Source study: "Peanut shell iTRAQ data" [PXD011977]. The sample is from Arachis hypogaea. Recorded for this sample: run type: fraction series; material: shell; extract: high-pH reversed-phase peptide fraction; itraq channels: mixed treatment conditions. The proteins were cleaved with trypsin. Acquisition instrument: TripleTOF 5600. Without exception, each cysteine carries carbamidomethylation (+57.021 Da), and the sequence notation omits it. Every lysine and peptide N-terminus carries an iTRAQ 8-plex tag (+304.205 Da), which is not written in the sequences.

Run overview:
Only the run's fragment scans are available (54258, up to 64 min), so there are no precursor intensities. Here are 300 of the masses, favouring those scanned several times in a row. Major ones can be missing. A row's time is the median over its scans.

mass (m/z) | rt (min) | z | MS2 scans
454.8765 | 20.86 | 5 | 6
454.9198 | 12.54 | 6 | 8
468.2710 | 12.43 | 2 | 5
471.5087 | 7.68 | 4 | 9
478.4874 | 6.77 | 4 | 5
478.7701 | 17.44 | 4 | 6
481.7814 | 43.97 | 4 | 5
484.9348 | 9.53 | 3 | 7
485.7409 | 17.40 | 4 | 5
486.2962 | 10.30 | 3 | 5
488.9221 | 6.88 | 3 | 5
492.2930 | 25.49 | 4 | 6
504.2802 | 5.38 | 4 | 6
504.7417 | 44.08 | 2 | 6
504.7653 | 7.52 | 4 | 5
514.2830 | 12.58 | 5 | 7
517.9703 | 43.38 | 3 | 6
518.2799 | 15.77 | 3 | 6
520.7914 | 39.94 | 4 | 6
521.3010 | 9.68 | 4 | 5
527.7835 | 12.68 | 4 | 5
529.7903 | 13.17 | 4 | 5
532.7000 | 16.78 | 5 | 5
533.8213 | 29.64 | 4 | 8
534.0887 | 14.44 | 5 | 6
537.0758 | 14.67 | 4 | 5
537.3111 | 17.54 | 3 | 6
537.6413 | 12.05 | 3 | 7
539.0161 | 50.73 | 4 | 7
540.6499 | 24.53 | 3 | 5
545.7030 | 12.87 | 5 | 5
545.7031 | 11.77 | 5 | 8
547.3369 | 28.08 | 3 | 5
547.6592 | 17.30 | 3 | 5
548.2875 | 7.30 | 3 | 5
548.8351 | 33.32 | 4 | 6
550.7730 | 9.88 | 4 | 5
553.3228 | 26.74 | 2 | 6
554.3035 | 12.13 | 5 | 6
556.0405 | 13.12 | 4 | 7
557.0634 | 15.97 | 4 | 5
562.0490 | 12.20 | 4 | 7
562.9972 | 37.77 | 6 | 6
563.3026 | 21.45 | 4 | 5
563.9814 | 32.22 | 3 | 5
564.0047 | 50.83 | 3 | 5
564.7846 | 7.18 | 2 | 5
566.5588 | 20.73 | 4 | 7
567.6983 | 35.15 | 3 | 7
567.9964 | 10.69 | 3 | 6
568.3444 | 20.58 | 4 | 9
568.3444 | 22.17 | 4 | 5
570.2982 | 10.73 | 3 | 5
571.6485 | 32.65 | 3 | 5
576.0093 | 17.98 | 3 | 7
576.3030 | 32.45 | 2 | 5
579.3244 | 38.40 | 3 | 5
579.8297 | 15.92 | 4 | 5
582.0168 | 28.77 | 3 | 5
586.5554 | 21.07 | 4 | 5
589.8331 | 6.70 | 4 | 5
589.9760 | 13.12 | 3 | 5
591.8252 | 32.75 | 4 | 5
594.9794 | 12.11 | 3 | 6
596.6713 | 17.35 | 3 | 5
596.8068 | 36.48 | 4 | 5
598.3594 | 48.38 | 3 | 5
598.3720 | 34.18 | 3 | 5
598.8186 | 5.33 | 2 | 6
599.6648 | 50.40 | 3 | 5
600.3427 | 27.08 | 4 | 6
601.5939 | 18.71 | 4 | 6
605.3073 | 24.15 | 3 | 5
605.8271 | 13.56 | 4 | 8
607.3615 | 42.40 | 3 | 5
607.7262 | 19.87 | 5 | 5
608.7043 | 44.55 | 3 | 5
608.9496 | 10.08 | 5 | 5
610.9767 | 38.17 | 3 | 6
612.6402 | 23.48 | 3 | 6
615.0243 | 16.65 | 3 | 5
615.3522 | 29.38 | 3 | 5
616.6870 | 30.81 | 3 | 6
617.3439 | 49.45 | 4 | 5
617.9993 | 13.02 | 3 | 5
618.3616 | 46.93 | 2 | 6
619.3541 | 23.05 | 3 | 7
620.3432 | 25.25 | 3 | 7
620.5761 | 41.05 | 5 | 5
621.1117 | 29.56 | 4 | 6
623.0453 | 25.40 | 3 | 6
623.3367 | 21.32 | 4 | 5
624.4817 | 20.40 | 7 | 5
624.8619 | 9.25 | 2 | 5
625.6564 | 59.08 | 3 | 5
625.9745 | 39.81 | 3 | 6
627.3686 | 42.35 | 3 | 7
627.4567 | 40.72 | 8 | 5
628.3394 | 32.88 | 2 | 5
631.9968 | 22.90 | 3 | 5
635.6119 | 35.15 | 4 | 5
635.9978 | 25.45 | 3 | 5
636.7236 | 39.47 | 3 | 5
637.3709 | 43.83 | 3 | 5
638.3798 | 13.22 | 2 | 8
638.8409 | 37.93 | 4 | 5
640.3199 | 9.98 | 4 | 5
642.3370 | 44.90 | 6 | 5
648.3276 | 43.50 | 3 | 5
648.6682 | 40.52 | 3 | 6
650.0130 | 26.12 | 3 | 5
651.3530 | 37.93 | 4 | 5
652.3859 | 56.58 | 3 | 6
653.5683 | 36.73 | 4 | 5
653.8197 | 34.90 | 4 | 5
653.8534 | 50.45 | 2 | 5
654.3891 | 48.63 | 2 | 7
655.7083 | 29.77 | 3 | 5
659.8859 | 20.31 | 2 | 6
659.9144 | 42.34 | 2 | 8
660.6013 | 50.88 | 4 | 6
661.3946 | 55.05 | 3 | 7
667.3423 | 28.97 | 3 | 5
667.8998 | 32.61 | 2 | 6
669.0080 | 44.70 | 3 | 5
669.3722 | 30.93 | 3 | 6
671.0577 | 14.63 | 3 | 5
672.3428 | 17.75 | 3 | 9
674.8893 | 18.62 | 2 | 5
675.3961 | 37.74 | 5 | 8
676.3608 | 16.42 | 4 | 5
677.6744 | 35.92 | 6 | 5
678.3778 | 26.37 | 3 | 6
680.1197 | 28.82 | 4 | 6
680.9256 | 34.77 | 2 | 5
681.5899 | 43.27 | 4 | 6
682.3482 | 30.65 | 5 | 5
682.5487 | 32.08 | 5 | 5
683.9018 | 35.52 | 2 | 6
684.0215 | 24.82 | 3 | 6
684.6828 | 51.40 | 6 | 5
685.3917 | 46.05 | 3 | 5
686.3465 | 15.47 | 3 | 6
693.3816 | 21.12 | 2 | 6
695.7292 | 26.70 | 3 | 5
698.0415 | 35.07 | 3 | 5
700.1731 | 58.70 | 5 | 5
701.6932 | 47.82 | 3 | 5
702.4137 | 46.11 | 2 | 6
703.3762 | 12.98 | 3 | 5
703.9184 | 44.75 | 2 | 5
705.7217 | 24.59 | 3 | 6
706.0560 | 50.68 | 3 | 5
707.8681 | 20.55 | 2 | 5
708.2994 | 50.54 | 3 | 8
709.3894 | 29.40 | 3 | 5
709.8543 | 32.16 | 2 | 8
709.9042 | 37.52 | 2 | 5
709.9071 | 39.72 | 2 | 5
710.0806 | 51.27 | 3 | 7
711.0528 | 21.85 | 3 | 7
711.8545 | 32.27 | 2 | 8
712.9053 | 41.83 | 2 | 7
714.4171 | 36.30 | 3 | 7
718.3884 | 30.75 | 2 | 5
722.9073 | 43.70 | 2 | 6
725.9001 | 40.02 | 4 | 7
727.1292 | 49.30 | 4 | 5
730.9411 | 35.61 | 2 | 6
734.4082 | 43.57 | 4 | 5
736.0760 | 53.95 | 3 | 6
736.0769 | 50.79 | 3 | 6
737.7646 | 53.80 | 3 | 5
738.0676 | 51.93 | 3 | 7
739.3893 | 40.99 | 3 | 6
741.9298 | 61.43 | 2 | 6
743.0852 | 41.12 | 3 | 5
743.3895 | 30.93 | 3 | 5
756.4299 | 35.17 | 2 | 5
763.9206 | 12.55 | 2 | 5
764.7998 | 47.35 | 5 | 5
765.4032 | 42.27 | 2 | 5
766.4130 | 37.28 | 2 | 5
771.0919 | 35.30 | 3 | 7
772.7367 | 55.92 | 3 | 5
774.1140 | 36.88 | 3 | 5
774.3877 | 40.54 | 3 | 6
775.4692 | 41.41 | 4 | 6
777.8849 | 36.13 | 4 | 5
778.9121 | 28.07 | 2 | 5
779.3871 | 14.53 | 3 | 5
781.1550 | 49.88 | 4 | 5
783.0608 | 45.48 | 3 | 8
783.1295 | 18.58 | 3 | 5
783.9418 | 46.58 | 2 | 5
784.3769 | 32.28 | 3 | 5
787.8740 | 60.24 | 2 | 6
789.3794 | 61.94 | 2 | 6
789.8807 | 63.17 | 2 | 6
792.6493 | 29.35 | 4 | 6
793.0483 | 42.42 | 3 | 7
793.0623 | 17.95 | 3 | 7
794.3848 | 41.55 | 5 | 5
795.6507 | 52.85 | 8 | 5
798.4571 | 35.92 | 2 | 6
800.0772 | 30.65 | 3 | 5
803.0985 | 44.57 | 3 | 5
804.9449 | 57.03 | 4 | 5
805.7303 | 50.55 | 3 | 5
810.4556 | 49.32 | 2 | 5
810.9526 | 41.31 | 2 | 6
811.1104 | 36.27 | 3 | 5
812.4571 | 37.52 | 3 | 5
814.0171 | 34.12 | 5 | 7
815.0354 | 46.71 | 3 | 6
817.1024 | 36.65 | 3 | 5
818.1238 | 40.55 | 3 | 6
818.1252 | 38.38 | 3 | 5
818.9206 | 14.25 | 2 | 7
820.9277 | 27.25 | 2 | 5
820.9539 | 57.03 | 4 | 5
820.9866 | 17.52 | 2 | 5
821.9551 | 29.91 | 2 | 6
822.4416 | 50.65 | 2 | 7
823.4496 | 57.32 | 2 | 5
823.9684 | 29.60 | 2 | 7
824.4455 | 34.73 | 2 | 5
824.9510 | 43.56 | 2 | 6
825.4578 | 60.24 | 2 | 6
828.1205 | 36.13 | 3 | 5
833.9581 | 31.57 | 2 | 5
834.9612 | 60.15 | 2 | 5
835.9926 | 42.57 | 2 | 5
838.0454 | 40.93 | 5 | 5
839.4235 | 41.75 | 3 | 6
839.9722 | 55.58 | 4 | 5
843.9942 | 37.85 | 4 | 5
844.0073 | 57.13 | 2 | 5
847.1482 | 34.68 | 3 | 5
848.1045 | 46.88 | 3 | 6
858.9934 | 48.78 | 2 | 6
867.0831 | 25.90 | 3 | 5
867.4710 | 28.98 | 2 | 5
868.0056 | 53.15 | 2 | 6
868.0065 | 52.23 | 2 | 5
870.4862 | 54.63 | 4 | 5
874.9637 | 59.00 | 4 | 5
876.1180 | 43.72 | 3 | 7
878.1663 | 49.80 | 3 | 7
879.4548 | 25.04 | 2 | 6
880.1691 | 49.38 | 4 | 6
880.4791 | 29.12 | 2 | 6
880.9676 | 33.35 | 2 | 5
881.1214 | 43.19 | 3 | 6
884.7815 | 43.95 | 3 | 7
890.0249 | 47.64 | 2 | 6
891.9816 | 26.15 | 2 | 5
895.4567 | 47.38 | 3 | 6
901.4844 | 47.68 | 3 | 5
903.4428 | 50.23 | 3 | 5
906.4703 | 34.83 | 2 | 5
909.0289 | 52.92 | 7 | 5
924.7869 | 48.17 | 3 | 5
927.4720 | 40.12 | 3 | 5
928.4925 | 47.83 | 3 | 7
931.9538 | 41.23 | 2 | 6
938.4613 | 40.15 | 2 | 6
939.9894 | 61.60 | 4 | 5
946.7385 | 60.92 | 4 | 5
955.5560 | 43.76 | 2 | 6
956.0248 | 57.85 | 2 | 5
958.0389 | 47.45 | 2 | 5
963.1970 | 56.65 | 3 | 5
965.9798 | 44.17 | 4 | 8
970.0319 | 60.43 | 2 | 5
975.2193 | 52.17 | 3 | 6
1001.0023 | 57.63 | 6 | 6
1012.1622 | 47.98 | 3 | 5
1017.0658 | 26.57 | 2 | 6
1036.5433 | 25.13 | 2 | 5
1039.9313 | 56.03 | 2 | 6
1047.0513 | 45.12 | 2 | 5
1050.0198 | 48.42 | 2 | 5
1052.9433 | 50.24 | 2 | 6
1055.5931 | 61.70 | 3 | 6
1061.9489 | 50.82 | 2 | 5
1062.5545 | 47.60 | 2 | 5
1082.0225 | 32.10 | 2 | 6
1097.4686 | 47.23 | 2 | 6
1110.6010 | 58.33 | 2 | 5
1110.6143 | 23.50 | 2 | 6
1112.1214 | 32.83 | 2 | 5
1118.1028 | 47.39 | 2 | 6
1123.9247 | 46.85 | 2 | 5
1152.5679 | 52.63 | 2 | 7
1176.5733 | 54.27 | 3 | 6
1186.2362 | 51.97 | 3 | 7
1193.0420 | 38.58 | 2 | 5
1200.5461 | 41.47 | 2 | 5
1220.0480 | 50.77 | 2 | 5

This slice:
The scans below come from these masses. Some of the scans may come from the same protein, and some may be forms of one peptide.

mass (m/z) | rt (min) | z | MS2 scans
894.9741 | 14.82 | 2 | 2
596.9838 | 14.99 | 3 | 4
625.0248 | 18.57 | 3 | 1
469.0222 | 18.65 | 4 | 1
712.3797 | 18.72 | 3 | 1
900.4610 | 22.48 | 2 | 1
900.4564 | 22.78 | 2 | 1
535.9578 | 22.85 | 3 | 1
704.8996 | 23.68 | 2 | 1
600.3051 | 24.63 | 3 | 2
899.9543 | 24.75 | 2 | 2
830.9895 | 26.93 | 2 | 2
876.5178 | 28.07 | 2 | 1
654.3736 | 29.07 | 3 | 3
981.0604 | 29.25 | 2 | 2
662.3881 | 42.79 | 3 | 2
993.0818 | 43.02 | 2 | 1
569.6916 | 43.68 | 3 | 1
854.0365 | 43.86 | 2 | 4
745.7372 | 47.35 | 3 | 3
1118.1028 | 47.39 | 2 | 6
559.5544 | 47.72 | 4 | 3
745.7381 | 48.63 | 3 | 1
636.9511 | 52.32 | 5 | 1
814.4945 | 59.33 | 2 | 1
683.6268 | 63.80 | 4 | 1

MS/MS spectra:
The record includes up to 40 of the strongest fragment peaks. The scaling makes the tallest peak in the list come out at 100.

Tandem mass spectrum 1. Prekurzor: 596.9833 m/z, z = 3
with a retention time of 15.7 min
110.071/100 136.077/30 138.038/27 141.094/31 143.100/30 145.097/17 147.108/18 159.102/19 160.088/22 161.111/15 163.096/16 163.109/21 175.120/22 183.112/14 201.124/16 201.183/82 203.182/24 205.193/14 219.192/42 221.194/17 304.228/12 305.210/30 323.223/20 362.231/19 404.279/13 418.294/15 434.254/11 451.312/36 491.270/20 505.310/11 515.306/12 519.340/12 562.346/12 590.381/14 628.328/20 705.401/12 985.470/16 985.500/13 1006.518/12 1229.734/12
What each peak is:
| m/z | ion |
|---|---|
| 175.12 | y(1) +R |
| 160.09 | y(3)²⁺ +SG |
| 705.40 | y(7) |
| 362.23 | b(1) +G |
| 491.27 | b(2) +E |
| 628.33 | b(3) +H |
| 985.50 | b(6) +LED |
| 110.07 | imm H |
| 305.21 | cleaved tag |
Peptide matches:
- GEHLEDVSVSLSGR (confidence 99%)
Source protein: Lysine--tRNA ligase (Ahy_A01g001534, A0A445ENV4)

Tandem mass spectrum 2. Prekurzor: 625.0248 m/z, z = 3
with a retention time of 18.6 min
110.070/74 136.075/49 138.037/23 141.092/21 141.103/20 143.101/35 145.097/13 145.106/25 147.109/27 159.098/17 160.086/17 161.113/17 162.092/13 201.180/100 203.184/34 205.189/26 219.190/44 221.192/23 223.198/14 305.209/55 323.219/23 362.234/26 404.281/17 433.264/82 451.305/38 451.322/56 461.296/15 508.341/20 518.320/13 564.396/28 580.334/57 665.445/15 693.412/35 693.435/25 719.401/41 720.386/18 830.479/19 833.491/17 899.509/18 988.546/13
What each peak is:
| m/z | ion |
|---|---|
| 451.32 | y(1) +K |
| 508.34 | y(2) +G |
| 433.26 | b(1) +Q |
| 580.33 | b(2) +F |
| 693.41 | b(3) +L |
| 830.48 | b(4) +H |
| 988.55 | b(6) +SA |
| 899.51 | b(5)-H2O |
| 110.07 | imm H |
| 136.08 | imm Y |
| 305.21 | cleaved tag |
Peptide matches:
- QFLHSAYTLGK (confidence 90%)
Source protein: Protein EXORDIUM-like (Ahy_A03g010579, A0A445DMT4)

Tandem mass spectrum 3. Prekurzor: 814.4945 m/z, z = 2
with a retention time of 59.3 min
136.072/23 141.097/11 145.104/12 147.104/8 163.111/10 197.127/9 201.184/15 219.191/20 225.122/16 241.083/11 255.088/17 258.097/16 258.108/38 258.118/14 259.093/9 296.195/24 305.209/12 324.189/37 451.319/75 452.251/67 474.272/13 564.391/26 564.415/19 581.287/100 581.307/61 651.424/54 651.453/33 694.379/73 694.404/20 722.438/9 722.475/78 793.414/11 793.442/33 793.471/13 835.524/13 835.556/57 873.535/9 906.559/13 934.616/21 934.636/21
What each peak is:
| m/z | ion |
|---|---|
| 451.32 | y(1) +K |
| 722.48 | y(4) +SAI |
| 835.56 | y(5) +I |
| 934.62 | y(6) +V |
| 452.25 | b(1) +M(ox) |
| 581.29 | b(2) +E |
| 694.38 | b(3) +L |
| 793.44 | b(4) +V |
Peptide matches:
- M(ox)ELVISAIK (confidence 99%)
Source protein: DYW domain-containing protein (Ahy_B01g056878, A0A445AZT3)

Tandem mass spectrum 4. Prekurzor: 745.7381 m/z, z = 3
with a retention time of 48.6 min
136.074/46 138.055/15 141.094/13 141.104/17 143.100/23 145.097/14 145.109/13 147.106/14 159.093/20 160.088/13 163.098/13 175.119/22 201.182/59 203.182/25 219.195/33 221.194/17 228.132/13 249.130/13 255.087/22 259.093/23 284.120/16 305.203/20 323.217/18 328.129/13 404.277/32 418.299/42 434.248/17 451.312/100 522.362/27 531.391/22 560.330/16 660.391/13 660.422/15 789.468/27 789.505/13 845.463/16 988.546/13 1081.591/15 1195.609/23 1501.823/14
What each peak is:
| m/z | ion |
|---|---|
| 451.31 | y(1) +K |
| 522.36 | y(2) +A |
| 418.30 | b(1) +L |
| 531.39 | b(2) +I |
| 660.42 | b(3) +E |
| 789.47 | b(4) +E |
| 1081.59 | b(6) +YE |
| 1195.61 | b(8) +GG |
| 136.07 | imm Y |
Peptide matches:
- LIEEYEGGLEEFAK (confidence 99%)
Source protein: 1,4-alpha-glucan-branching enzyme 1, chloroplastic/amyloplastic (Ahy_A08g037742, A0A445BRM6)

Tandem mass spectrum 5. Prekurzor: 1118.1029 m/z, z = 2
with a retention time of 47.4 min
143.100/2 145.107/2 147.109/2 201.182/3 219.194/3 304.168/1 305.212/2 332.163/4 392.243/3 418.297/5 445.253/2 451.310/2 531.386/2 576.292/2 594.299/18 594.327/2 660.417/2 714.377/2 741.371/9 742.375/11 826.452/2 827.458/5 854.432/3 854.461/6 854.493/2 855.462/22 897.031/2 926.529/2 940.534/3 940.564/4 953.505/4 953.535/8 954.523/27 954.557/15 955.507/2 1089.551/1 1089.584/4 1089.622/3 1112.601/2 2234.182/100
Same neutral mass as scan 4, at another charge. Recurring here: scan 4's b(1), b(2), b(3) and y(1).
What each peak is:
| m/z | ion |
|---|---|
| 451.31 | y(1) +K |
| 418.30 | b(1) +L |
| 531.39 | b(2) +I |
| 660.42 | b(3) +E |
| 305.21 | cleaved tag |
Peptide matches:
- LIEEYEGGLEEFAK (confidence 90%)
Source protein: 1,4-alpha-glucan-branching enzyme 1, chloroplastic/amyloplastic (Ahy_A08g037742, A0A445BRM6)

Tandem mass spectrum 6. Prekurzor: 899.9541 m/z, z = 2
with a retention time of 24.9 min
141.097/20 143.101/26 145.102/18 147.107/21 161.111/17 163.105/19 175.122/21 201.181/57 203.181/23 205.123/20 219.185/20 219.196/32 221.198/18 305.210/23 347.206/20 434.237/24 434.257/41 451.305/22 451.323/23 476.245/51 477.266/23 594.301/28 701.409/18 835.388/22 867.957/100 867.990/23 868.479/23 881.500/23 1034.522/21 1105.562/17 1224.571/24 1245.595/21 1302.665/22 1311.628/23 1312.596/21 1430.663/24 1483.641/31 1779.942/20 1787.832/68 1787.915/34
What each peak is:
| m/z | ion |
|---|---|
| 175.12 | y(1) +R |
| 347.21 | y(3) +AT |
| 476.25 | y(4) +E |
| 835.39 | y(7) +LMD |
| 434.26 | b(1) +E |
| 867.96 | p-CH4SO²⁺ |
Peptide matches:
- EM(ox)LAGAALMDEATR (confidence 70%)
- EMLAGAALM(ox)DEATR (confidence 20%)
Too few site-determining ions to place the modification firmly.
Source protein: Glucose-6-phosphate isomerase (Ahy_A08g038524, A0A445BTQ1)

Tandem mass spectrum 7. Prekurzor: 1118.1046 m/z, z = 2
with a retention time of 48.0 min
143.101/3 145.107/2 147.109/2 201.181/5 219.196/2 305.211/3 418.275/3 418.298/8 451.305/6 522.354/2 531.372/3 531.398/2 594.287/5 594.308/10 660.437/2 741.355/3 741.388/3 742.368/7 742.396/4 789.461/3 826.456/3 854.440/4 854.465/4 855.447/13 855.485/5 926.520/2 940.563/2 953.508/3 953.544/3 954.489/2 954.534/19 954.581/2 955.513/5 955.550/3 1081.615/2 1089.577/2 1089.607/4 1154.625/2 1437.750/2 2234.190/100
Same neutral mass as scan 4, in a different charge state. Recurring here: that scan's b(1), b(4) and y(2).
What each peak is:
| m/z | ion |
|---|---|
| 522.35 | y(2) +AK |
| 1154.63 | y(8) |
| 418.30 | b(1) +L |
| 531.37 | b(2) +I |
| 789.46 | b(4) +EE |
| 1437.75 | b(10) |
| 305.21 | cleaved tag |
Peptide matches:
- LIEEYEGGLEEFAK (confidence 90%)
Source protein: 1,4-alpha-glucan-branching enzyme 1, chloroplastic/amyloplastic (Ahy_A08g037742, A0A445BRM6)

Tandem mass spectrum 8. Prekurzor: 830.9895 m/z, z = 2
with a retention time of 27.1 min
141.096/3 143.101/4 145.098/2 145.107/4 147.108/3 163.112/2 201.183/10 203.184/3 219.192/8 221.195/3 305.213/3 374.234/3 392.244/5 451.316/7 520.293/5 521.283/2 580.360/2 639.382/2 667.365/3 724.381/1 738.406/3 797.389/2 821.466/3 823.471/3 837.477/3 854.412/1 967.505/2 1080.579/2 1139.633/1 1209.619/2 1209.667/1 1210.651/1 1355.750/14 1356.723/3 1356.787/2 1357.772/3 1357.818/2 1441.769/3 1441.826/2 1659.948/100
What each peak is:
| m/z | ion |
|---|---|
| 451.32 | y(1) +K |
| 392.24 | b(1) +S |
| 520.29 | b(2) +Q |
| 667.37 | b(3) +F |
| 724.38 | b(4) +G |
| 823.47 | b(5) +V |
| 1209.67 | b(8) +WSI |
| 639.38 | a(3) |
| 305.21 | cleaved tag |
Peptide matches:
- SQFGVWSIK isolated at M+1 (confidence 80%)
Source protein: 1,4-alpha-glucan-branching enzyme 1, chloroplastic/amyloplastic (Ahy_A08g037742, A0A445BRM6), if the peptide is right

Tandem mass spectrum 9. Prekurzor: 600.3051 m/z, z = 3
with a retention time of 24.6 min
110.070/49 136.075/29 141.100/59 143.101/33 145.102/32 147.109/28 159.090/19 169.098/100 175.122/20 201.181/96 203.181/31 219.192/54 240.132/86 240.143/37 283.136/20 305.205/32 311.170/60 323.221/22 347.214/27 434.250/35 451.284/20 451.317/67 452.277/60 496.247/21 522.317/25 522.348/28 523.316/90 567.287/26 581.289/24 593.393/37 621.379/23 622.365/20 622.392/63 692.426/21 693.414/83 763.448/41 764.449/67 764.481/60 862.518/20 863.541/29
What each peak is:
| m/z | ion |
|---|---|
| 434.25 | b(1) +E |
| 581.29 | b(2) +M(ox) |
Peptide matches:
- EM(ox)LAGAALMDEATR (confidence 45%)
- EMLAGAALM(ox)DEATR (confidence 5%)
Too few site-determining ions to place the modification firmly.
Source protein: Glucose-6-phosphate isomerase (Ahy_A08g038524, A0A445BTQ1), if the peptide is right

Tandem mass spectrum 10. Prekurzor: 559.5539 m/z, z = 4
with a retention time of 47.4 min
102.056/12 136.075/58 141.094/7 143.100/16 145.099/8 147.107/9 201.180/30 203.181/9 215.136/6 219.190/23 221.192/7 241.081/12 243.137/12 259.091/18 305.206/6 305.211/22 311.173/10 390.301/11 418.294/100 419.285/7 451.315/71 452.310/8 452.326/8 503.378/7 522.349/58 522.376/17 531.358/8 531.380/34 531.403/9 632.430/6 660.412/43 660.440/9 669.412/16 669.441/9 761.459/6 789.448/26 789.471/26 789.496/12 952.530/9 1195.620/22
The same neutral mass as scan 5, at another charge and at about the same time. The peaks in common include that scan's b(1), b(2), b(3) and y(1).
What each peak is:
| m/z | ion |
|---|---|
| 451.32 | y(1) +K |
| 522.35 | y(2) +A |
| 669.41 | y(3) +F |
| 418.29 | b(1) +L |
| 531.38 | b(2) +I |
| 660.41 | b(3) +E |
| 789.47 | b(4) +E |
| 952.53 | b(5) +Y |
| 1195.62 | b(8) +EGG |
| 390.30 | a(1) |
| 503.38 | a(2) |
| 632.43 | a(3) |
| 241.08 | internal EE-H2O |
| 259.09 | internal EE |
| 102.06 | imm E |
| 136.08 | imm Y |
| 305.21 | cleaved tag |
Peptide matches:
- LIEEYEGGLEEFAK (confidence 99%)
Source protein: 1,4-alpha-glucan-branching enzyme 1, chloroplastic/amyloplastic (Ahy_A08g037742, A0A445BRM6)

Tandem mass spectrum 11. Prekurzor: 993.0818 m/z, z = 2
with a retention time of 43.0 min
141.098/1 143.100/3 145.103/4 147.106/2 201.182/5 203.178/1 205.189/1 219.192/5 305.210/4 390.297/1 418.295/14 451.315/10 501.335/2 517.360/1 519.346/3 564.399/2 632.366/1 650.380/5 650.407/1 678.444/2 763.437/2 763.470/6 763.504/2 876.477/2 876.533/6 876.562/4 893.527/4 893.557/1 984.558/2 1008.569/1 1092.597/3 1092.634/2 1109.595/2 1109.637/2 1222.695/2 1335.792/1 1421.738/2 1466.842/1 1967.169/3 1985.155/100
What each peak is:
| m/z | ion |
|---|---|
| 451.32 | y(1) +K |
| 564.40 | y(2) +I |
| 678.44 | y(3) +N |
| 893.53 | y(5) +SQ |
| 1008.57 | y(6) +D |
| 1109.60 | y(7) +T |
| 1222.70 | y(8) +L |
| 1335.79 | y(9) +L |
| 1466.84 | y(10) +M |
| 418.30 | b(1) +L |
| 519.35 | b(2) +T |
| 650.38 | b(3) +M |
| 763.47 | b(4) +L |
| 876.56 | b(5) +L |
| 1092.63 | b(7) +TD |
| 1421.74 | b(10) +SQN |
| 1092.60 | y(7)-NH3 |
| 501.34 | b(2)-H2O |
| 632.37 | b(3)-H2O |
| 390.30 | a(1) |
| 984.56 | p-NH3²⁺ |
| 1985.16 | p |
| 305.21 | cleaved tag |
Peptide matches:
- LTMLLTDSQNIK (confidence 99%)
Source protein: Lysine--tRNA ligase (Ahy_A01g001534, A0A445ENV4)

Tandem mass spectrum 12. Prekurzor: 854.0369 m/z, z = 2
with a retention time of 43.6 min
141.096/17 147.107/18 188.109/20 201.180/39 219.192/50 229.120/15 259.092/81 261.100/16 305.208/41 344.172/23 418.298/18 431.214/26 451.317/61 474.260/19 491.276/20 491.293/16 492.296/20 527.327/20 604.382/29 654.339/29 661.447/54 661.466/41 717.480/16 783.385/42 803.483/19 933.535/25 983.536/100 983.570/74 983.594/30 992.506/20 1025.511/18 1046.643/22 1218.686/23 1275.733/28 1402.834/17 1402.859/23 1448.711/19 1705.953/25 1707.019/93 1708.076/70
What each peak is:
| m/z | ion |
|---|---|
| 451.32 | y(1) +K |
| 661.45 | y(3) +PL |
| 491.29 | b(1) +W |
| 604.38 | b(2) +L |
| 933.54 | b(5) +ISE |
Peptide matches:
- WLISEIPLK (confidence 90%)
Source protein: MHD domain-containing protein (Ahy_B01g055086, A0A445AV21)

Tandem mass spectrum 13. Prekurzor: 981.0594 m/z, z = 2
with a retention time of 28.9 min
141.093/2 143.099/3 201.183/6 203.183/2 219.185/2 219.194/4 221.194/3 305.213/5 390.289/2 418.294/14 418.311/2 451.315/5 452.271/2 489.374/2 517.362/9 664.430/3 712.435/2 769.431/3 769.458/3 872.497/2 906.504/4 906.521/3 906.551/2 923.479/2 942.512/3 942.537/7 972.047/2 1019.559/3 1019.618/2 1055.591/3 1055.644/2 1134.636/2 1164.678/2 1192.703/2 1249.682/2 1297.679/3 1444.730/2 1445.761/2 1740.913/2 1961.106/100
What each peak is:
| m/z | ion |
|---|---|
| 451.32 | y(1) +K |
| 712.44 | y(4) +GGF |
| 906.50 | y(6) +HG |
| 1297.68 | y(9) +YDL |
| 1444.73 | y(10) +F |
| 418.29 | b(1) +L |
| 517.36 | b(2) +V |
| 664.43 | b(3) +F |
| 942.51 | b(5) +YD |
| 1055.59 | b(6) +L |
| 1249.68 | b(8) +HG |
| 489.37 | a(2) |
| 972.05 | p-H2O²⁺ |
| 1961.11 | p |
| 305.21 | cleaved tag |
Peptide matches:
- LVFYDLHGGGFK (confidence 99%)
Source protein: Lysine--tRNA ligase (Ahy_A01g001534, A0A445ENV4)

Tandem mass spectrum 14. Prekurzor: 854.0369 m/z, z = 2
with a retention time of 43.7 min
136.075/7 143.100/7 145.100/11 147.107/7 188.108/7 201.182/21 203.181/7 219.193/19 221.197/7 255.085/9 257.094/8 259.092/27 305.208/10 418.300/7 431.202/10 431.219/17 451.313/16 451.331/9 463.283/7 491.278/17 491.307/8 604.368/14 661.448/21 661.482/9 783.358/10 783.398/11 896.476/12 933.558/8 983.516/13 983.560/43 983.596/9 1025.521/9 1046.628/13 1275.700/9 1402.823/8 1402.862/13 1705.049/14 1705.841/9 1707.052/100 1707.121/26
Same precursor as scan 12 and at about the same time. Shared peaks include scan 12's b(2), y(1) and y(3).
What each peak is:
| m/z | ion |
|---|---|
| 451.31 | y(1) +K |
| 661.45 | y(3) +PL |
| 604.37 | b(2) +WL |
| 1046.63 | b(6) |
Peptide matches:
- WLISEIPLK (confidence 90%)
Source protein: MHD domain-containing protein (Ahy_B01g055086, A0A445AV21)

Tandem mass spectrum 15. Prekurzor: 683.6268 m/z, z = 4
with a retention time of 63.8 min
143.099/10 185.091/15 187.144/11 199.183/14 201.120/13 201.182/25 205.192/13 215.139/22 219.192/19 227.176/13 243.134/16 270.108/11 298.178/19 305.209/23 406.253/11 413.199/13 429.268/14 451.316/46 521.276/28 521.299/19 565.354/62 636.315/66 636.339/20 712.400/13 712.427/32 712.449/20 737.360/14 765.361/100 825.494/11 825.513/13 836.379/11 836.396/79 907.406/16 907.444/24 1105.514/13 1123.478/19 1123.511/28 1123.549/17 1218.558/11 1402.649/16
What each peak is:
| m/z | ion |
|---|---|
| 451.32 | y(1) +K |
| 565.35 | y(2) +N |
| 712.43 | y(3) +F |
| 825.51 | y(4) +L |
| 406.25 | b(1) +T |
| 636.32 | b(3) +DD |
| 765.36 | b(4) +E |
| 836.40 | b(5) +A |
| 907.44 | b(6) +A |
| 1123.51 | b(8) +TD |
| 1105.51 | b(8)-H2O |
| 1218.56 | b(9)-H2O |
| 737.36 | a(4) |
| 187.14 | internal LT-CO |
| 199.18 | internal LL-CO |
| 215.14 | internal LT |
| 227.18 | internal LL |
| 243.13 | internal IE |
| 429.27 | internal LTTL |
Peptide matches:
- TDDEAATDLTTLLIELFNK (confidence 99%)
Source protein: Carboxypeptidase (Ahy_A03g016980, A0A445E4U9)

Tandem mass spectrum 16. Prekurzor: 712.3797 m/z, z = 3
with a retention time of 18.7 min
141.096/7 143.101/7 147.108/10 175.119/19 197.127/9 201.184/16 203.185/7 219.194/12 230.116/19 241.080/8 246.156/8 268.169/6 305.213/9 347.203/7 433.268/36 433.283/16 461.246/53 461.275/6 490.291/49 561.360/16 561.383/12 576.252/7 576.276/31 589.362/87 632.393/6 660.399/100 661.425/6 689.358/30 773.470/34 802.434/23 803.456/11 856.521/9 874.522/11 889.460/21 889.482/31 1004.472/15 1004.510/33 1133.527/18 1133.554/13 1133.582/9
What each peak is:
| m/z | ion |
|---|---|
| 175.12 | y(1) +R |
| 246.16 | y(2) +A |
| 347.20 | y(3) +T |
| 461.25 | y(4) +N |
| 576.28 | y(5) +D |
| 689.36 | y(6) +L |
| 802.43 | y(7) +L |
| 889.48 | y(8) +S |
| 1004.51 | y(9) +N(deam) |
| 1133.55 | y(10) +E |
| 433.27 | b(1) +Q |
| 490.29 | b(2) +G |
| 589.36 | b(3) +V |
| 660.40 | b(4) +A |
| 773.47 | b(5) +I |
| 874.52 | b(6) +T |
| 856.52 | b(6)-H2O |
| 561.36 | a(3) |
| 230.12 | internal TQ |
| 305.21 | cleaved tag |
Peptide matches:
- QGVAITQEN(deam)SLLDNTAR (confidence 98%)
Source protein: Glucose-6-phosphate isomerase (Ahy_A08g038524, A0A445BTQ1)

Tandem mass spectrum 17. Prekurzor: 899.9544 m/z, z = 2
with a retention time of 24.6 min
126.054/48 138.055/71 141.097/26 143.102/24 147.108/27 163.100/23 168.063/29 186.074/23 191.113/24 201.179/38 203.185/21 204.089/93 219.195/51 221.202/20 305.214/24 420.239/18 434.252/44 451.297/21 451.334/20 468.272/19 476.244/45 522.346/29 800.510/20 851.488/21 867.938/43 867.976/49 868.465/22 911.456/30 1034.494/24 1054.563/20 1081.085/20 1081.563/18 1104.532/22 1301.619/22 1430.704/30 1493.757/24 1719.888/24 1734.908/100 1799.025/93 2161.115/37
What each peak is:
| m/z | ion |
|---|---|
| 476.24 | y(4) |
| 1034.49 | y(10) |
| 434.25 | b(1) +E |
| 305.21 | cleaved tag |
Peptide matches:
- EM(ox)LAGAALMDEATR (confidence 60%)
Source protein: Glucose-6-phosphate isomerase (Ahy_A08g038524, A0A445BTQ1), if the peptide is right

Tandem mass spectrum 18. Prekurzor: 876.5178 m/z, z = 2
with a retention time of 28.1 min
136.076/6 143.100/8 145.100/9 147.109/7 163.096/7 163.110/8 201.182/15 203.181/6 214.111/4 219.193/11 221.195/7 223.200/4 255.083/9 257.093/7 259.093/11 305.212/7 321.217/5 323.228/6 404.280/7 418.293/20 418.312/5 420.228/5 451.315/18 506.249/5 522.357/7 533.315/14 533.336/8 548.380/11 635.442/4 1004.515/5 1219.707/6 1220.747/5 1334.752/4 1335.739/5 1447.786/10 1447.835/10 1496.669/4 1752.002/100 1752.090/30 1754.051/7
What each peak is:
| m/z | ion |
|---|---|
| 451.32 | y(1) +K |
| 522.36 | y(2) +A |
| 635.44 | y(3) +L |
| 1219.71 | y(8) |
| 1334.75 | y(9) +N(deam) |
| 418.29 | b(1) +I |
| 533.32 | b(2) +N(deam) |
| 1004.52 | b(6) |
| 305.21 | cleaved tag |
Peptide matches:
- IN(deam)EVDQLLAK (confidence 99%)
Source protein: Carboxypeptidase (Ahy_A03g016980, A0A445E4U9)

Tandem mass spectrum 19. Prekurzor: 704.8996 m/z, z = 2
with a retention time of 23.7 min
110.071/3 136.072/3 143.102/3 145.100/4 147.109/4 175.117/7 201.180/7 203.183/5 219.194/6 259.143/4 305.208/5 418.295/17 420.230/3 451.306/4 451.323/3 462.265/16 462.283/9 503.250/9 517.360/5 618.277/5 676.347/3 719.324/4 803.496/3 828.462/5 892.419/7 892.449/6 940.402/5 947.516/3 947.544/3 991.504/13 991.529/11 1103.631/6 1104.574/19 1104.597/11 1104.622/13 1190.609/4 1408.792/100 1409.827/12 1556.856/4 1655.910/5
What each peak is:
| m/z | ion |
|---|---|
| 175.12 | y(1) +R |
| 462.27 | y(4) +SVT |
| 892.45 | y(8) |
| 991.50 | y(9) +V |
| 418.30 | b(1) +L |
| 517.36 | b(2) +V |
| 947.54 | b(6) |
| 259.14 | y(2)-NH3 |
| 1408.79 | p |
Peptide matches:
- LVSEVDSVTR (confidence 90%)
Source protein: glutathione transferase (Ahy_B02g059269, A0A445AGE9)

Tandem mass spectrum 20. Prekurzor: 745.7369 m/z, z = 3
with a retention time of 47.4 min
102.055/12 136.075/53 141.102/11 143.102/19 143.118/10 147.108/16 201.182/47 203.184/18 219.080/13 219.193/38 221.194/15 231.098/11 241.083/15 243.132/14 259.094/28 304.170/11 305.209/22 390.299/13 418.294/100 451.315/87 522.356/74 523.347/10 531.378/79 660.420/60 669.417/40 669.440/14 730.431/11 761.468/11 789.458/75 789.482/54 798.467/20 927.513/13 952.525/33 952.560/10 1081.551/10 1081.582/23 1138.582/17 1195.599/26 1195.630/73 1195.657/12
Same neutral mass as scan 5, in a different charge state and at about the same time. The peaks in common include that scan's b(1), b(2), b(3) and y(1).
What each peak is:
| m/z | ion |
|---|---|
| 451.32 | y(1) +K |
| 522.36 | y(2) +A |
| 669.42 | y(3) +F |
| 798.47 | y(4) +E |
| 927.51 | y(5) +E |
| 418.29 | b(1) +L |
| 531.38 | b(2) +I |
| 660.42 | b(3) +E |
| 789.46 | b(4) +E |
| 952.53 | b(5) +Y |
| 1081.58 | b(6) +E |
| 1138.58 | b(7) +G |
| 1195.60 | b(8) +G |
| 390.30 | a(1) |
| 761.47 | a(4) |
| 243.13 | internal IE |
| 102.06 | imm E |
| 136.08 | imm Y |
| 305.21 | cleaved tag |
Peptide matches:
- LIEEYEGGLEEFAK (confidence 99%)
Source protein: 1,4-alpha-glucan-branching enzyme 1, chloroplastic/amyloplastic (Ahy_A08g037742, A0A445BRM6)

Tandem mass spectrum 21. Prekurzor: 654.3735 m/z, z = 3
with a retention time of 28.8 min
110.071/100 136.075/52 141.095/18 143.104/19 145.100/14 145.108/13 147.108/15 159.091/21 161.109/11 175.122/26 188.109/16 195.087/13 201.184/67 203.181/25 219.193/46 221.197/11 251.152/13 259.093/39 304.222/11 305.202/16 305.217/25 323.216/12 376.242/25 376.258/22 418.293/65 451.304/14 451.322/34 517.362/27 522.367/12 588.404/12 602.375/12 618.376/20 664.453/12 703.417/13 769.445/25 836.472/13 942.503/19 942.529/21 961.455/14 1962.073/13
Same neutral mass as scan 13, at another charge and at about the same time. The peaks in common include scan 13's b(1), b(2), b(5) and y(1).
What each peak is:
| m/z | ion |
|---|---|
| 451.32 | y(1) +K |
| 769.45 | y(5) |
| 418.29 | b(1) +L |
| 517.36 | b(2) +V |
| 942.53 | b(5) +FYD |
| 110.07 | imm H |
| 136.08 | imm Y |
Peptide matches:
- LVFYDLHGGGFK (confidence 90%)
Source protein: Lysine--tRNA ligase (Ahy_A01g001534, A0A445ENV4)

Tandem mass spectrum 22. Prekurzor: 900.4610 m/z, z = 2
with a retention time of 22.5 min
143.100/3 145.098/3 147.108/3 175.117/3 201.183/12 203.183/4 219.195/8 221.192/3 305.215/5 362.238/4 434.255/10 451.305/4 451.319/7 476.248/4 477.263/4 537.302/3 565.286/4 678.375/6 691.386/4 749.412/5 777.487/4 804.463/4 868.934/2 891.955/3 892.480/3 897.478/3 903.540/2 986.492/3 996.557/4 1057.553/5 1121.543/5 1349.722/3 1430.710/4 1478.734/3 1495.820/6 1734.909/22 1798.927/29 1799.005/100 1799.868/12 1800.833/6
What each peak is:
| m/z | ion |
|---|---|
| 175.12 | y(1) +R |
| 476.25 | y(4) +EAT |
| 1121.54 | y(11) |
| 434.26 | b(1) +E |
| 565.29 | b(2) +M |
| 678.38 | b(3) +L |
| 749.41 | b(4) +A |
| 537.30 | a(2) |
Peptide matches:
- EMLAGAALM(ox)DEATR isolated at M+1 (confidence 60%)
Source protein: Glucose-6-phosphate isomerase (Ahy_A08g038524, A0A445BTQ1), if the peptide is right

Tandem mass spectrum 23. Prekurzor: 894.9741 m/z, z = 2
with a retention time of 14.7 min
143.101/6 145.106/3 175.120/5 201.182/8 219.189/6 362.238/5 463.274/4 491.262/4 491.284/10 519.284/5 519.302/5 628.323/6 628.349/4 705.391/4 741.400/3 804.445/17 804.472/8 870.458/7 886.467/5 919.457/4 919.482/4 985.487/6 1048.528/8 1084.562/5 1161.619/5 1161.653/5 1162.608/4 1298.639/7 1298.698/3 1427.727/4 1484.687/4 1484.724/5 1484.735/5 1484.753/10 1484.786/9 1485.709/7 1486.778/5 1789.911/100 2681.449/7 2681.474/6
Same neutral mass as scan 1, at another charge. The peaks in common include scan 1's b(1), b(6), y(1) and y(7).
What each peak is:
| m/z | ion |
|---|---|
| 175.12 | y(1) +R |
| 519.28 | y(5) |
| 705.39 | y(7) +SV |
| 804.45 | y(8) +V |
| 919.48 | y(9) +D |
| 1048.53 | y(10) +E |
| 1161.62 | y(11) +L |
| 1427.73 | y(13) +EH |
| 362.24 | b(1) +G |
| 491.28 | b(2) +E |
| 870.46 | b(5) +HLE |
| 985.49 | b(6) +D |
| 1084.56 | b(7) +V |
| 463.27 | a(2) |
| 886.47 | p-NH3²⁺ |
Peptide matches:
- GEHLEDVSVSLSGR (confidence 99%)
Source protein: Lysine--tRNA ligase (Ahy_A01g001534, A0A445ENV4)

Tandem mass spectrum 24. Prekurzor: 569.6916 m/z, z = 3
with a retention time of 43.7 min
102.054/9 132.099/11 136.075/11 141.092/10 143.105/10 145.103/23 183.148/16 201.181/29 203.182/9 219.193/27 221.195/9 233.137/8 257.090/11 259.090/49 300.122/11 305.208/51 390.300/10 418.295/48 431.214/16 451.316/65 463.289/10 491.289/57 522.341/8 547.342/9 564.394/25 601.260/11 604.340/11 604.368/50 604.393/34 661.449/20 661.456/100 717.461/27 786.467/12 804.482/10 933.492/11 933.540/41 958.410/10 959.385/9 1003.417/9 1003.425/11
The same neutral mass as scan 12, in a different charge state and at about the same time. The peaks in common include scan 12's b(1), b(2), b(5), y(1) and y(3).
What each peak is:
| m/z | ion |
|---|---|
| 451.32 | y(1) +K |
| 564.39 | y(2) +L |
| 661.46 | y(3) +P |
| 491.29 | b(1) +W |
| 604.37 | b(2) +L |
| 717.46 | b(3) +I |
| 804.48 | b(4) +S |
| 933.54 | b(5) +E |
| 786.47 | b(4)-H2O |
| 463.29 | a(1) |
| 102.05 | imm E |
Peptide matches:
- WLISEIPLK (confidence 99%)
Source protein: MHD domain-containing protein (Ahy_B01g055086, A0A445AV21)

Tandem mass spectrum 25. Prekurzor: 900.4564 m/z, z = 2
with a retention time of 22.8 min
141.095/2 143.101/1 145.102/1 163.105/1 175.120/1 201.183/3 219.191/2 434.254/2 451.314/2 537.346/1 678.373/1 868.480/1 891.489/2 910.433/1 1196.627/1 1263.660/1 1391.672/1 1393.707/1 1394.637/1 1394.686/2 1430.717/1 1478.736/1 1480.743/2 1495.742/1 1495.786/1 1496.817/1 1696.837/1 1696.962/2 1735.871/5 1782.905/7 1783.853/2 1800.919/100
What each peak is:
| m/z | ion |
|---|---|
| 175.12 | y(1) +R |
| 434.25 | b(1) +E |
| 678.37 | b(3) +ML |
Peptide matches:
- EMLAGAALM(ox)DEATR isolated at M+1 (confidence 35%)
Source protein: Glucose-6-phosphate isomerase (Ahy_A08g038524, A0A445BTQ1), if the peptide is right

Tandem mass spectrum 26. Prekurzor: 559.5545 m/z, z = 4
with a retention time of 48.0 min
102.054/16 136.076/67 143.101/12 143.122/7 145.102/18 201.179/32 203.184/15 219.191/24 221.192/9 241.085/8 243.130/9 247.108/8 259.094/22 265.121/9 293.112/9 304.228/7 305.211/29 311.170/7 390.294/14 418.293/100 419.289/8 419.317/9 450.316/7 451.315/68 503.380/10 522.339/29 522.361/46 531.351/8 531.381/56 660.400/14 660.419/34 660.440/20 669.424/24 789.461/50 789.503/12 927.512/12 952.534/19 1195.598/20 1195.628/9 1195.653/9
Same neutral mass as scan 20, at another charge. Shared peaks include scan 20's b(2), b(3), b(4), b(5), y(1), y(2), y(3) and y(5).
What each peak is:
| m/z | ion |
|---|---|
| 451.32 | y(1) +K |
| 522.36 | y(2) +A |
| 669.42 | y(3) +F |
| 927.51 | y(5) +EE |
| 418.29 | b(1) +L |
| 531.38 | b(2) +I |
| 660.42 | b(3) +E |
| 789.46 | b(4) +E |
| 952.53 | b(5) +Y |
| 1195.63 | b(8) +EGG |
| 390.29 | a(1) |
| 503.38 | a(2) |
| 259.09 | internal EE |
| 293.11 | internal EY |
| 102.05 | imm E |
| 136.08 | imm Y |
| 305.21 | cleaved tag |
Peptide matches:
- LIEEYEGGLEEFAK (confidence 99%)
Source protein: 1,4-alpha-glucan-branching enzyme 1, chloroplastic/amyloplastic (Ahy_A08g037742, A0A445BRM6)

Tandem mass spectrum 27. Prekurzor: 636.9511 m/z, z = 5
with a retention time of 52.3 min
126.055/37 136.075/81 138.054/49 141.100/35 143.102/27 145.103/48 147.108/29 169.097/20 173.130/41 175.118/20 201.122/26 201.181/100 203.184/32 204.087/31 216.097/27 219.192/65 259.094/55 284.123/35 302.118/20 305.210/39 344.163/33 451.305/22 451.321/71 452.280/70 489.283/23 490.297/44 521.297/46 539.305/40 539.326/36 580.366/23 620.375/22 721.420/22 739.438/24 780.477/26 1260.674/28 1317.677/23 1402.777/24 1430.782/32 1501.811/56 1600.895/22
What each peak is:
| m/z | ion |
|---|---|
| 451.32 | y(1) +K |
| 580.37 | y(2) +E |
| 780.48 | y(4) +SL |
| 452.28 | b(1) +F |
| 539.31 | b(2) +S |
| 739.44 | b(4) +VT |
| 521.30 | b(2)-H2O |
| 620.38 | b(3)-H2O |
| 721.42 | b(4)-H2O |
| 136.08 | imm Y |
Peptide matches:
- FSVTMSISQYIDKYESLEK (confidence 90%)
Source protein: Lysine--tRNA ligase (Ahy_A01g001534, A0A445ENV4)

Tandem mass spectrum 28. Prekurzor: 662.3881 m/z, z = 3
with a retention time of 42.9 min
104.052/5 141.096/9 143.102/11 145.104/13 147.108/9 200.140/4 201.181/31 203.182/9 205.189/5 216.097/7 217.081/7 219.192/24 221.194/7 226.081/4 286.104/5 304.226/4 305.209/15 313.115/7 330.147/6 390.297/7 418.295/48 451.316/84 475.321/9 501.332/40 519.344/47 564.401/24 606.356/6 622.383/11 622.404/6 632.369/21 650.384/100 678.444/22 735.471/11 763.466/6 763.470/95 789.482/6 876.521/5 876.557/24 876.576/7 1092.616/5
Same neutral mass as scan 11, in a different charge state and at about the same time. Shared peaks include scan 11's b(2), b(3), b(4), b(5), b(7), y(1), y(2) and y(3).
What each peak is:
| m/z | ion |
|---|---|
| 451.32 | y(1) +K |
| 564.40 | y(2) +I |
| 678.44 | y(3) +N |
| 418.30 | b(1) +L |
| 519.34 | b(2) +T |
| 650.38 | b(3) +M |
| 763.47 | b(4) +L |
| 876.56 | b(5) +L |
| 1092.62 | b(7) +TD |
| 789.48 | y(4)-NH3 |
| 501.33 | b(2)-H2O |
| 632.37 | b(3)-H2O |
| 390.30 | a(1) |
| 622.38 | a(3) |
| 735.47 | a(4) |
| 216.10 | internal SQ |
| 217.08 | internal TD |
| 104.05 | imm M |
Peptide matches:
- LTMLLTDSQNIK (confidence 99%)
Source protein: Lysine--tRNA ligase (Ahy_A01g001534, A0A445ENV4)

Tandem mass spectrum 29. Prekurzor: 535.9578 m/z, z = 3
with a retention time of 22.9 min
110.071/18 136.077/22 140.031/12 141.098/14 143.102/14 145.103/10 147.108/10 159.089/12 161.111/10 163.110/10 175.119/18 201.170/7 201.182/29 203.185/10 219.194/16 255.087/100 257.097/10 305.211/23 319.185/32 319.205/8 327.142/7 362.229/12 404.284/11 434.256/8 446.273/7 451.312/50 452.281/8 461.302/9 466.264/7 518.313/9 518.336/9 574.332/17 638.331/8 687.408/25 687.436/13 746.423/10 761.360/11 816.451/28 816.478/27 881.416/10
What each peak is:
| m/z | ion |
|---|---|
| 175.12 | y(1) +R |
| 761.36 | y(6) |
| 362.23 | b(1) +G |
| 461.30 | b(2) +V |
| 746.42 | b(5) +GVE |
| 159.09 | imm W |
| 305.21 | cleaved tag |
Peptide matches:
- GVGVEVGVDEWR (confidence 90%)
Source protein: Glycosyltransferase (Ahy_A01g000879, A0A445ELN4)

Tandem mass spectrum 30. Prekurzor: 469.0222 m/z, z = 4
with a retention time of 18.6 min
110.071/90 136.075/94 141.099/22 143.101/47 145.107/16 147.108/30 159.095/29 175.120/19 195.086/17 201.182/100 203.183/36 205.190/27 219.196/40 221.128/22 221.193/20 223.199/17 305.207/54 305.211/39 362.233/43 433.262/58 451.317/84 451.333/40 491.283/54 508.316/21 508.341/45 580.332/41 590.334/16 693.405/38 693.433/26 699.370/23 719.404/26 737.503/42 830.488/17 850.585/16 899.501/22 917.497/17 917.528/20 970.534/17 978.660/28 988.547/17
Same neutral mass as scan 2, at another charge and at about the same time. Shared peaks include that scan's b(2), b(4), b(6), y(1) and y(2).
What each peak is:
| m/z | ion |
|---|---|
| 451.32 | y(1) +K |
| 508.34 | y(2) +G |
| 580.33 | b(2) +QF |
| 693.43 | b(3) +L |
| 830.49 | b(4) +H |
| 917.53 | b(5) +S |
| 988.55 | b(6) +A |
| 899.50 | b(5)-H2O |
| 970.53 | b(6)-H2O |
| 110.07 | imm H |
| 136.08 | imm Y |
Peptide matches:
- QFLHSAYTLGK (confidence 99%)
Source protein: Protein EXORDIUM-like (Ahy_A03g010579, A0A445DMT4)

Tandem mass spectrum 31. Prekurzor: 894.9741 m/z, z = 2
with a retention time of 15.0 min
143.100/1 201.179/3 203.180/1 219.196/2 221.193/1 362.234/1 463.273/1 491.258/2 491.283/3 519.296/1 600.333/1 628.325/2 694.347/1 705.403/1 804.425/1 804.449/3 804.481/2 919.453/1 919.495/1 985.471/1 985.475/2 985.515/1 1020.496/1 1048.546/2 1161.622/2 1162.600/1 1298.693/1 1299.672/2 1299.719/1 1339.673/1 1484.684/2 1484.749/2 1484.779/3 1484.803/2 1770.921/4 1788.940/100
The same precursor as scan 23 and at about the same time. Shared peaks include scan 23's b(2), b(6), y(5), y(7), y(8), y(9), y(10) and y(11).
What each peak is:
| m/z | ion |
|---|---|
| 519.30 | y(5) |
| 705.40 | y(7) +SV |
| 804.45 | y(8) +V |
| 919.50 | y(9) +D |
| 1048.55 | y(10) +E |
| 1161.62 | y(11) +L |
| 1298.69 | y(12) +H |
| 362.23 | b(1) +G |
| 491.28 | b(2) +E |
| 628.33 | b(3) +H |
| 985.48 | b(6) +LED |
| 1339.67 | b(10)-H2O |
| 463.27 | a(2) |
| 600.33 | a(3) |
Peptide matches:
- GEHLEDVSVSLSGR (confidence 90%)
Source protein: Lysine--tRNA ligase (Ahy_A01g001534, A0A445ENV4)

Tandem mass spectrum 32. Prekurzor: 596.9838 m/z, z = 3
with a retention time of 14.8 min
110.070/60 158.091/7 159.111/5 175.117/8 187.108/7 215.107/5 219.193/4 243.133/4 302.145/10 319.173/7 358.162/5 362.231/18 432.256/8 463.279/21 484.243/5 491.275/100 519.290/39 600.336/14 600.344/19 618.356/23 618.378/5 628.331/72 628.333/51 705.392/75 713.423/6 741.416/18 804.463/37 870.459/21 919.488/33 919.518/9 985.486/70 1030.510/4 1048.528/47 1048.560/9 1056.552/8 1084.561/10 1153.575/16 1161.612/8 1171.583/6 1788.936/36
The same precursor as scan 1. Shared peaks include that scan's b(1), b(2), b(3), b(6), y(1) and y(7).
What each peak is:
| m/z | ion |
|---|---|
| 175.12 | y(1) +R |
| 319.17 | y(3) +SG |
| 432.26 | y(4) +L |
| 519.29 | y(5) +S |
| 618.36 | y(6) +V |
| 705.39 | y(7) +S |
| 804.46 | y(8) +V |
| 919.49 | y(9) +D |
| 1048.53 | y(10) +E |
| 1161.61 | y(11) +L |
| 362.23 | b(1) +G |
| 491.28 | b(2) +E |
| 628.33 | b(3) +H |
| 741.42 | b(4) +L |
| 870.46 | b(5) +E |
| 985.49 | b(6) +D |
| 1084.56 | b(7) +V |
| 1171.58 | b(8) +S |
| 158.09 | y(1)-NH3 |
| 302.15 | y(3)-NH3 |
| 1030.51 | y(10)-H2O |
| 484.24 | b(6)-H2O²⁺ |
| 1153.58 | b(8)-H2O |
| 463.28 | a(2) |
| 600.34 | a(3) |
| 713.42 | a(4) |
| 1788.94 | p |
| 159.11 | internal VS-CO |
| 187.11 | internal VS |
| 243.13 | internal LE |
| 358.16 | internal LED |
| 110.07 | imm H |
Peptide matches:
- GEHLEDVSVSLSGR (confidence 99%)
Source protein: Lysine--tRNA ligase (Ahy_A01g001534, A0A445ENV4)

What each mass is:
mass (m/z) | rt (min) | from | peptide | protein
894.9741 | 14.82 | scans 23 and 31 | GEHLEDVSVSLSGR | Lysine--tRNA ligase (A0A445ENV4)
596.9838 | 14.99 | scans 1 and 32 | GEHLEDVSVSLSGR | Lysine--tRNA ligase (A0A445ENV4)
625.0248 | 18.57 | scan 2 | QFLHSAYTLGK | Protein EXORDIUM-like (A0A445DMT4)
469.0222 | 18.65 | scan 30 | QFLHSAYTLGK | Protein EXORDIUM-like (A0A445DMT4)
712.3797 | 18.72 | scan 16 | QGVAITQEN(deam)SLLDNTAR | Glucose-6-phosphate isomerase (A0A445BTQ1)
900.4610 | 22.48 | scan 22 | EMLAGAALM(ox)DEATR isolated at M+1 (uncertain) | Glucose-6-phosphate isomerase (A0A445BTQ1), if the peptide is right
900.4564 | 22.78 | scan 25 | EMLAGAALM(ox)DEATR isolated at M+1 (only a guess) | Glucose-6-phosphate isomerase (A0A445BTQ1), if the peptide is right
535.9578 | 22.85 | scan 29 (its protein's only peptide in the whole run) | GVGVEVGVDEWR | Glycosyltransferase (A0A445ELN4) (rests on one peptide)
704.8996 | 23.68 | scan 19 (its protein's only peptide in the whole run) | LVSEVDSVTR | glutathione transferase (A0A445AGE9) (rests on one peptide)
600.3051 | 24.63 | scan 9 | EM(ox)LAGAALMDEATR (only a guess) | Glucose-6-phosphate isomerase (A0A445BTQ1), if the peptide is right
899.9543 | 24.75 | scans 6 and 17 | EM(ox)LAGAALMDEATR (site uncertain) | Glucose-6-phosphate isomerase (A0A445BTQ1)
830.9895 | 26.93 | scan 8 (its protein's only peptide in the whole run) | SQFGVWSIK isolated at M+1 (uncertain) | 1,4-alpha-glucan-branching enzyme 1, chloroplastic/amyloplastic (A0A445BRM6), if the peptide is right (rests on one peptide)
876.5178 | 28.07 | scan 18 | IN(deam)EVDQLLAK | Carboxypeptidase (A0A445E4U9)
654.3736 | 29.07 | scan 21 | LVFYDLHGGGFK | Lysine--tRNA ligase (A0A445ENV4)
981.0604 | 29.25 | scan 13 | LVFYDLHGGGFK | Lysine--tRNA ligase (A0A445ENV4)
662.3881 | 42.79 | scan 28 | LTMLLTDSQNIK | Lysine--tRNA ligase (A0A445ENV4)
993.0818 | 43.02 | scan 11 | LTMLLTDSQNIK | Lysine--tRNA ligase (A0A445ENV4)
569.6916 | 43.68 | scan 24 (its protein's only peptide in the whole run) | WLISEIPLK | MHD domain-containing protein (A0A445AV21) (rests on one peptide)
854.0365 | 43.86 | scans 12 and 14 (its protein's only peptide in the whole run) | WLISEIPLK | MHD domain-containing protein (A0A445AV21) (rests on one peptide)
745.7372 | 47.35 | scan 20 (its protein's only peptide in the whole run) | LIEEYEGGLEEFAK | 1,4-alpha-glucan-branching enzyme 1, chloroplastic/amyloplastic (A0A445BRM6) (rests on one peptide)
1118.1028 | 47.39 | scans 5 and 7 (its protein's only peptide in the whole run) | LIEEYEGGLEEFAK | 1,4-alpha-glucan-branching enzyme 1, chloroplastic/amyloplastic (A0A445BRM6) (rests on one peptide)
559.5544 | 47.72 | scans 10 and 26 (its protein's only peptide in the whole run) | LIEEYEGGLEEFAK | 1,4-alpha-glucan-branching enzyme 1, chloroplastic/amyloplastic (A0A445BRM6) (rests on one peptide)
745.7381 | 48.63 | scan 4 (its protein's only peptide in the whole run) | LIEEYEGGLEEFAK | 1,4-alpha-glucan-branching enzyme 1, chloroplastic/amyloplastic (A0A445BRM6) (rests on one peptide)
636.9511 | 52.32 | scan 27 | FSVTMSISQYIDKYESLEK | Lysine--tRNA ligase (A0A445ENV4)
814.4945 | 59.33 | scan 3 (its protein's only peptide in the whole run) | M(ox)ELVISAIK | DYW domain-containing protein (A0A445AZT3) (rests on one peptide)
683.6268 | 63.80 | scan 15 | TDDEAATDLTTLLIELFNK | Carboxypeptidase (A0A445E4U9)

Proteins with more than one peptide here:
- Scans 1, 11, 13, 21, 23, 27, 28, 31 and 32: 4 peptides of Lysine--tRNA ligase (Ahy_A01g001534, A0A445ENV4). These scans cover residues 129-161, 172-183 and 609-620 of its 632 residues.
- Scans 6 and 16: 2 peptides of Glucose-6-phosphate isomerase (Ahy_A08g038524, A0A445BTQ1). These scans cover residues 823-839 and 877-890 of its 1161 residues. Scans 9, 17, 22 and 25 may belong here too.
- Scans 15 and 18: 2 peptides of Carboxypeptidase (Ahy_A03g016980, A0A445E4U9). These scans cover residues 130-148 and 360-369 of its 463 residues.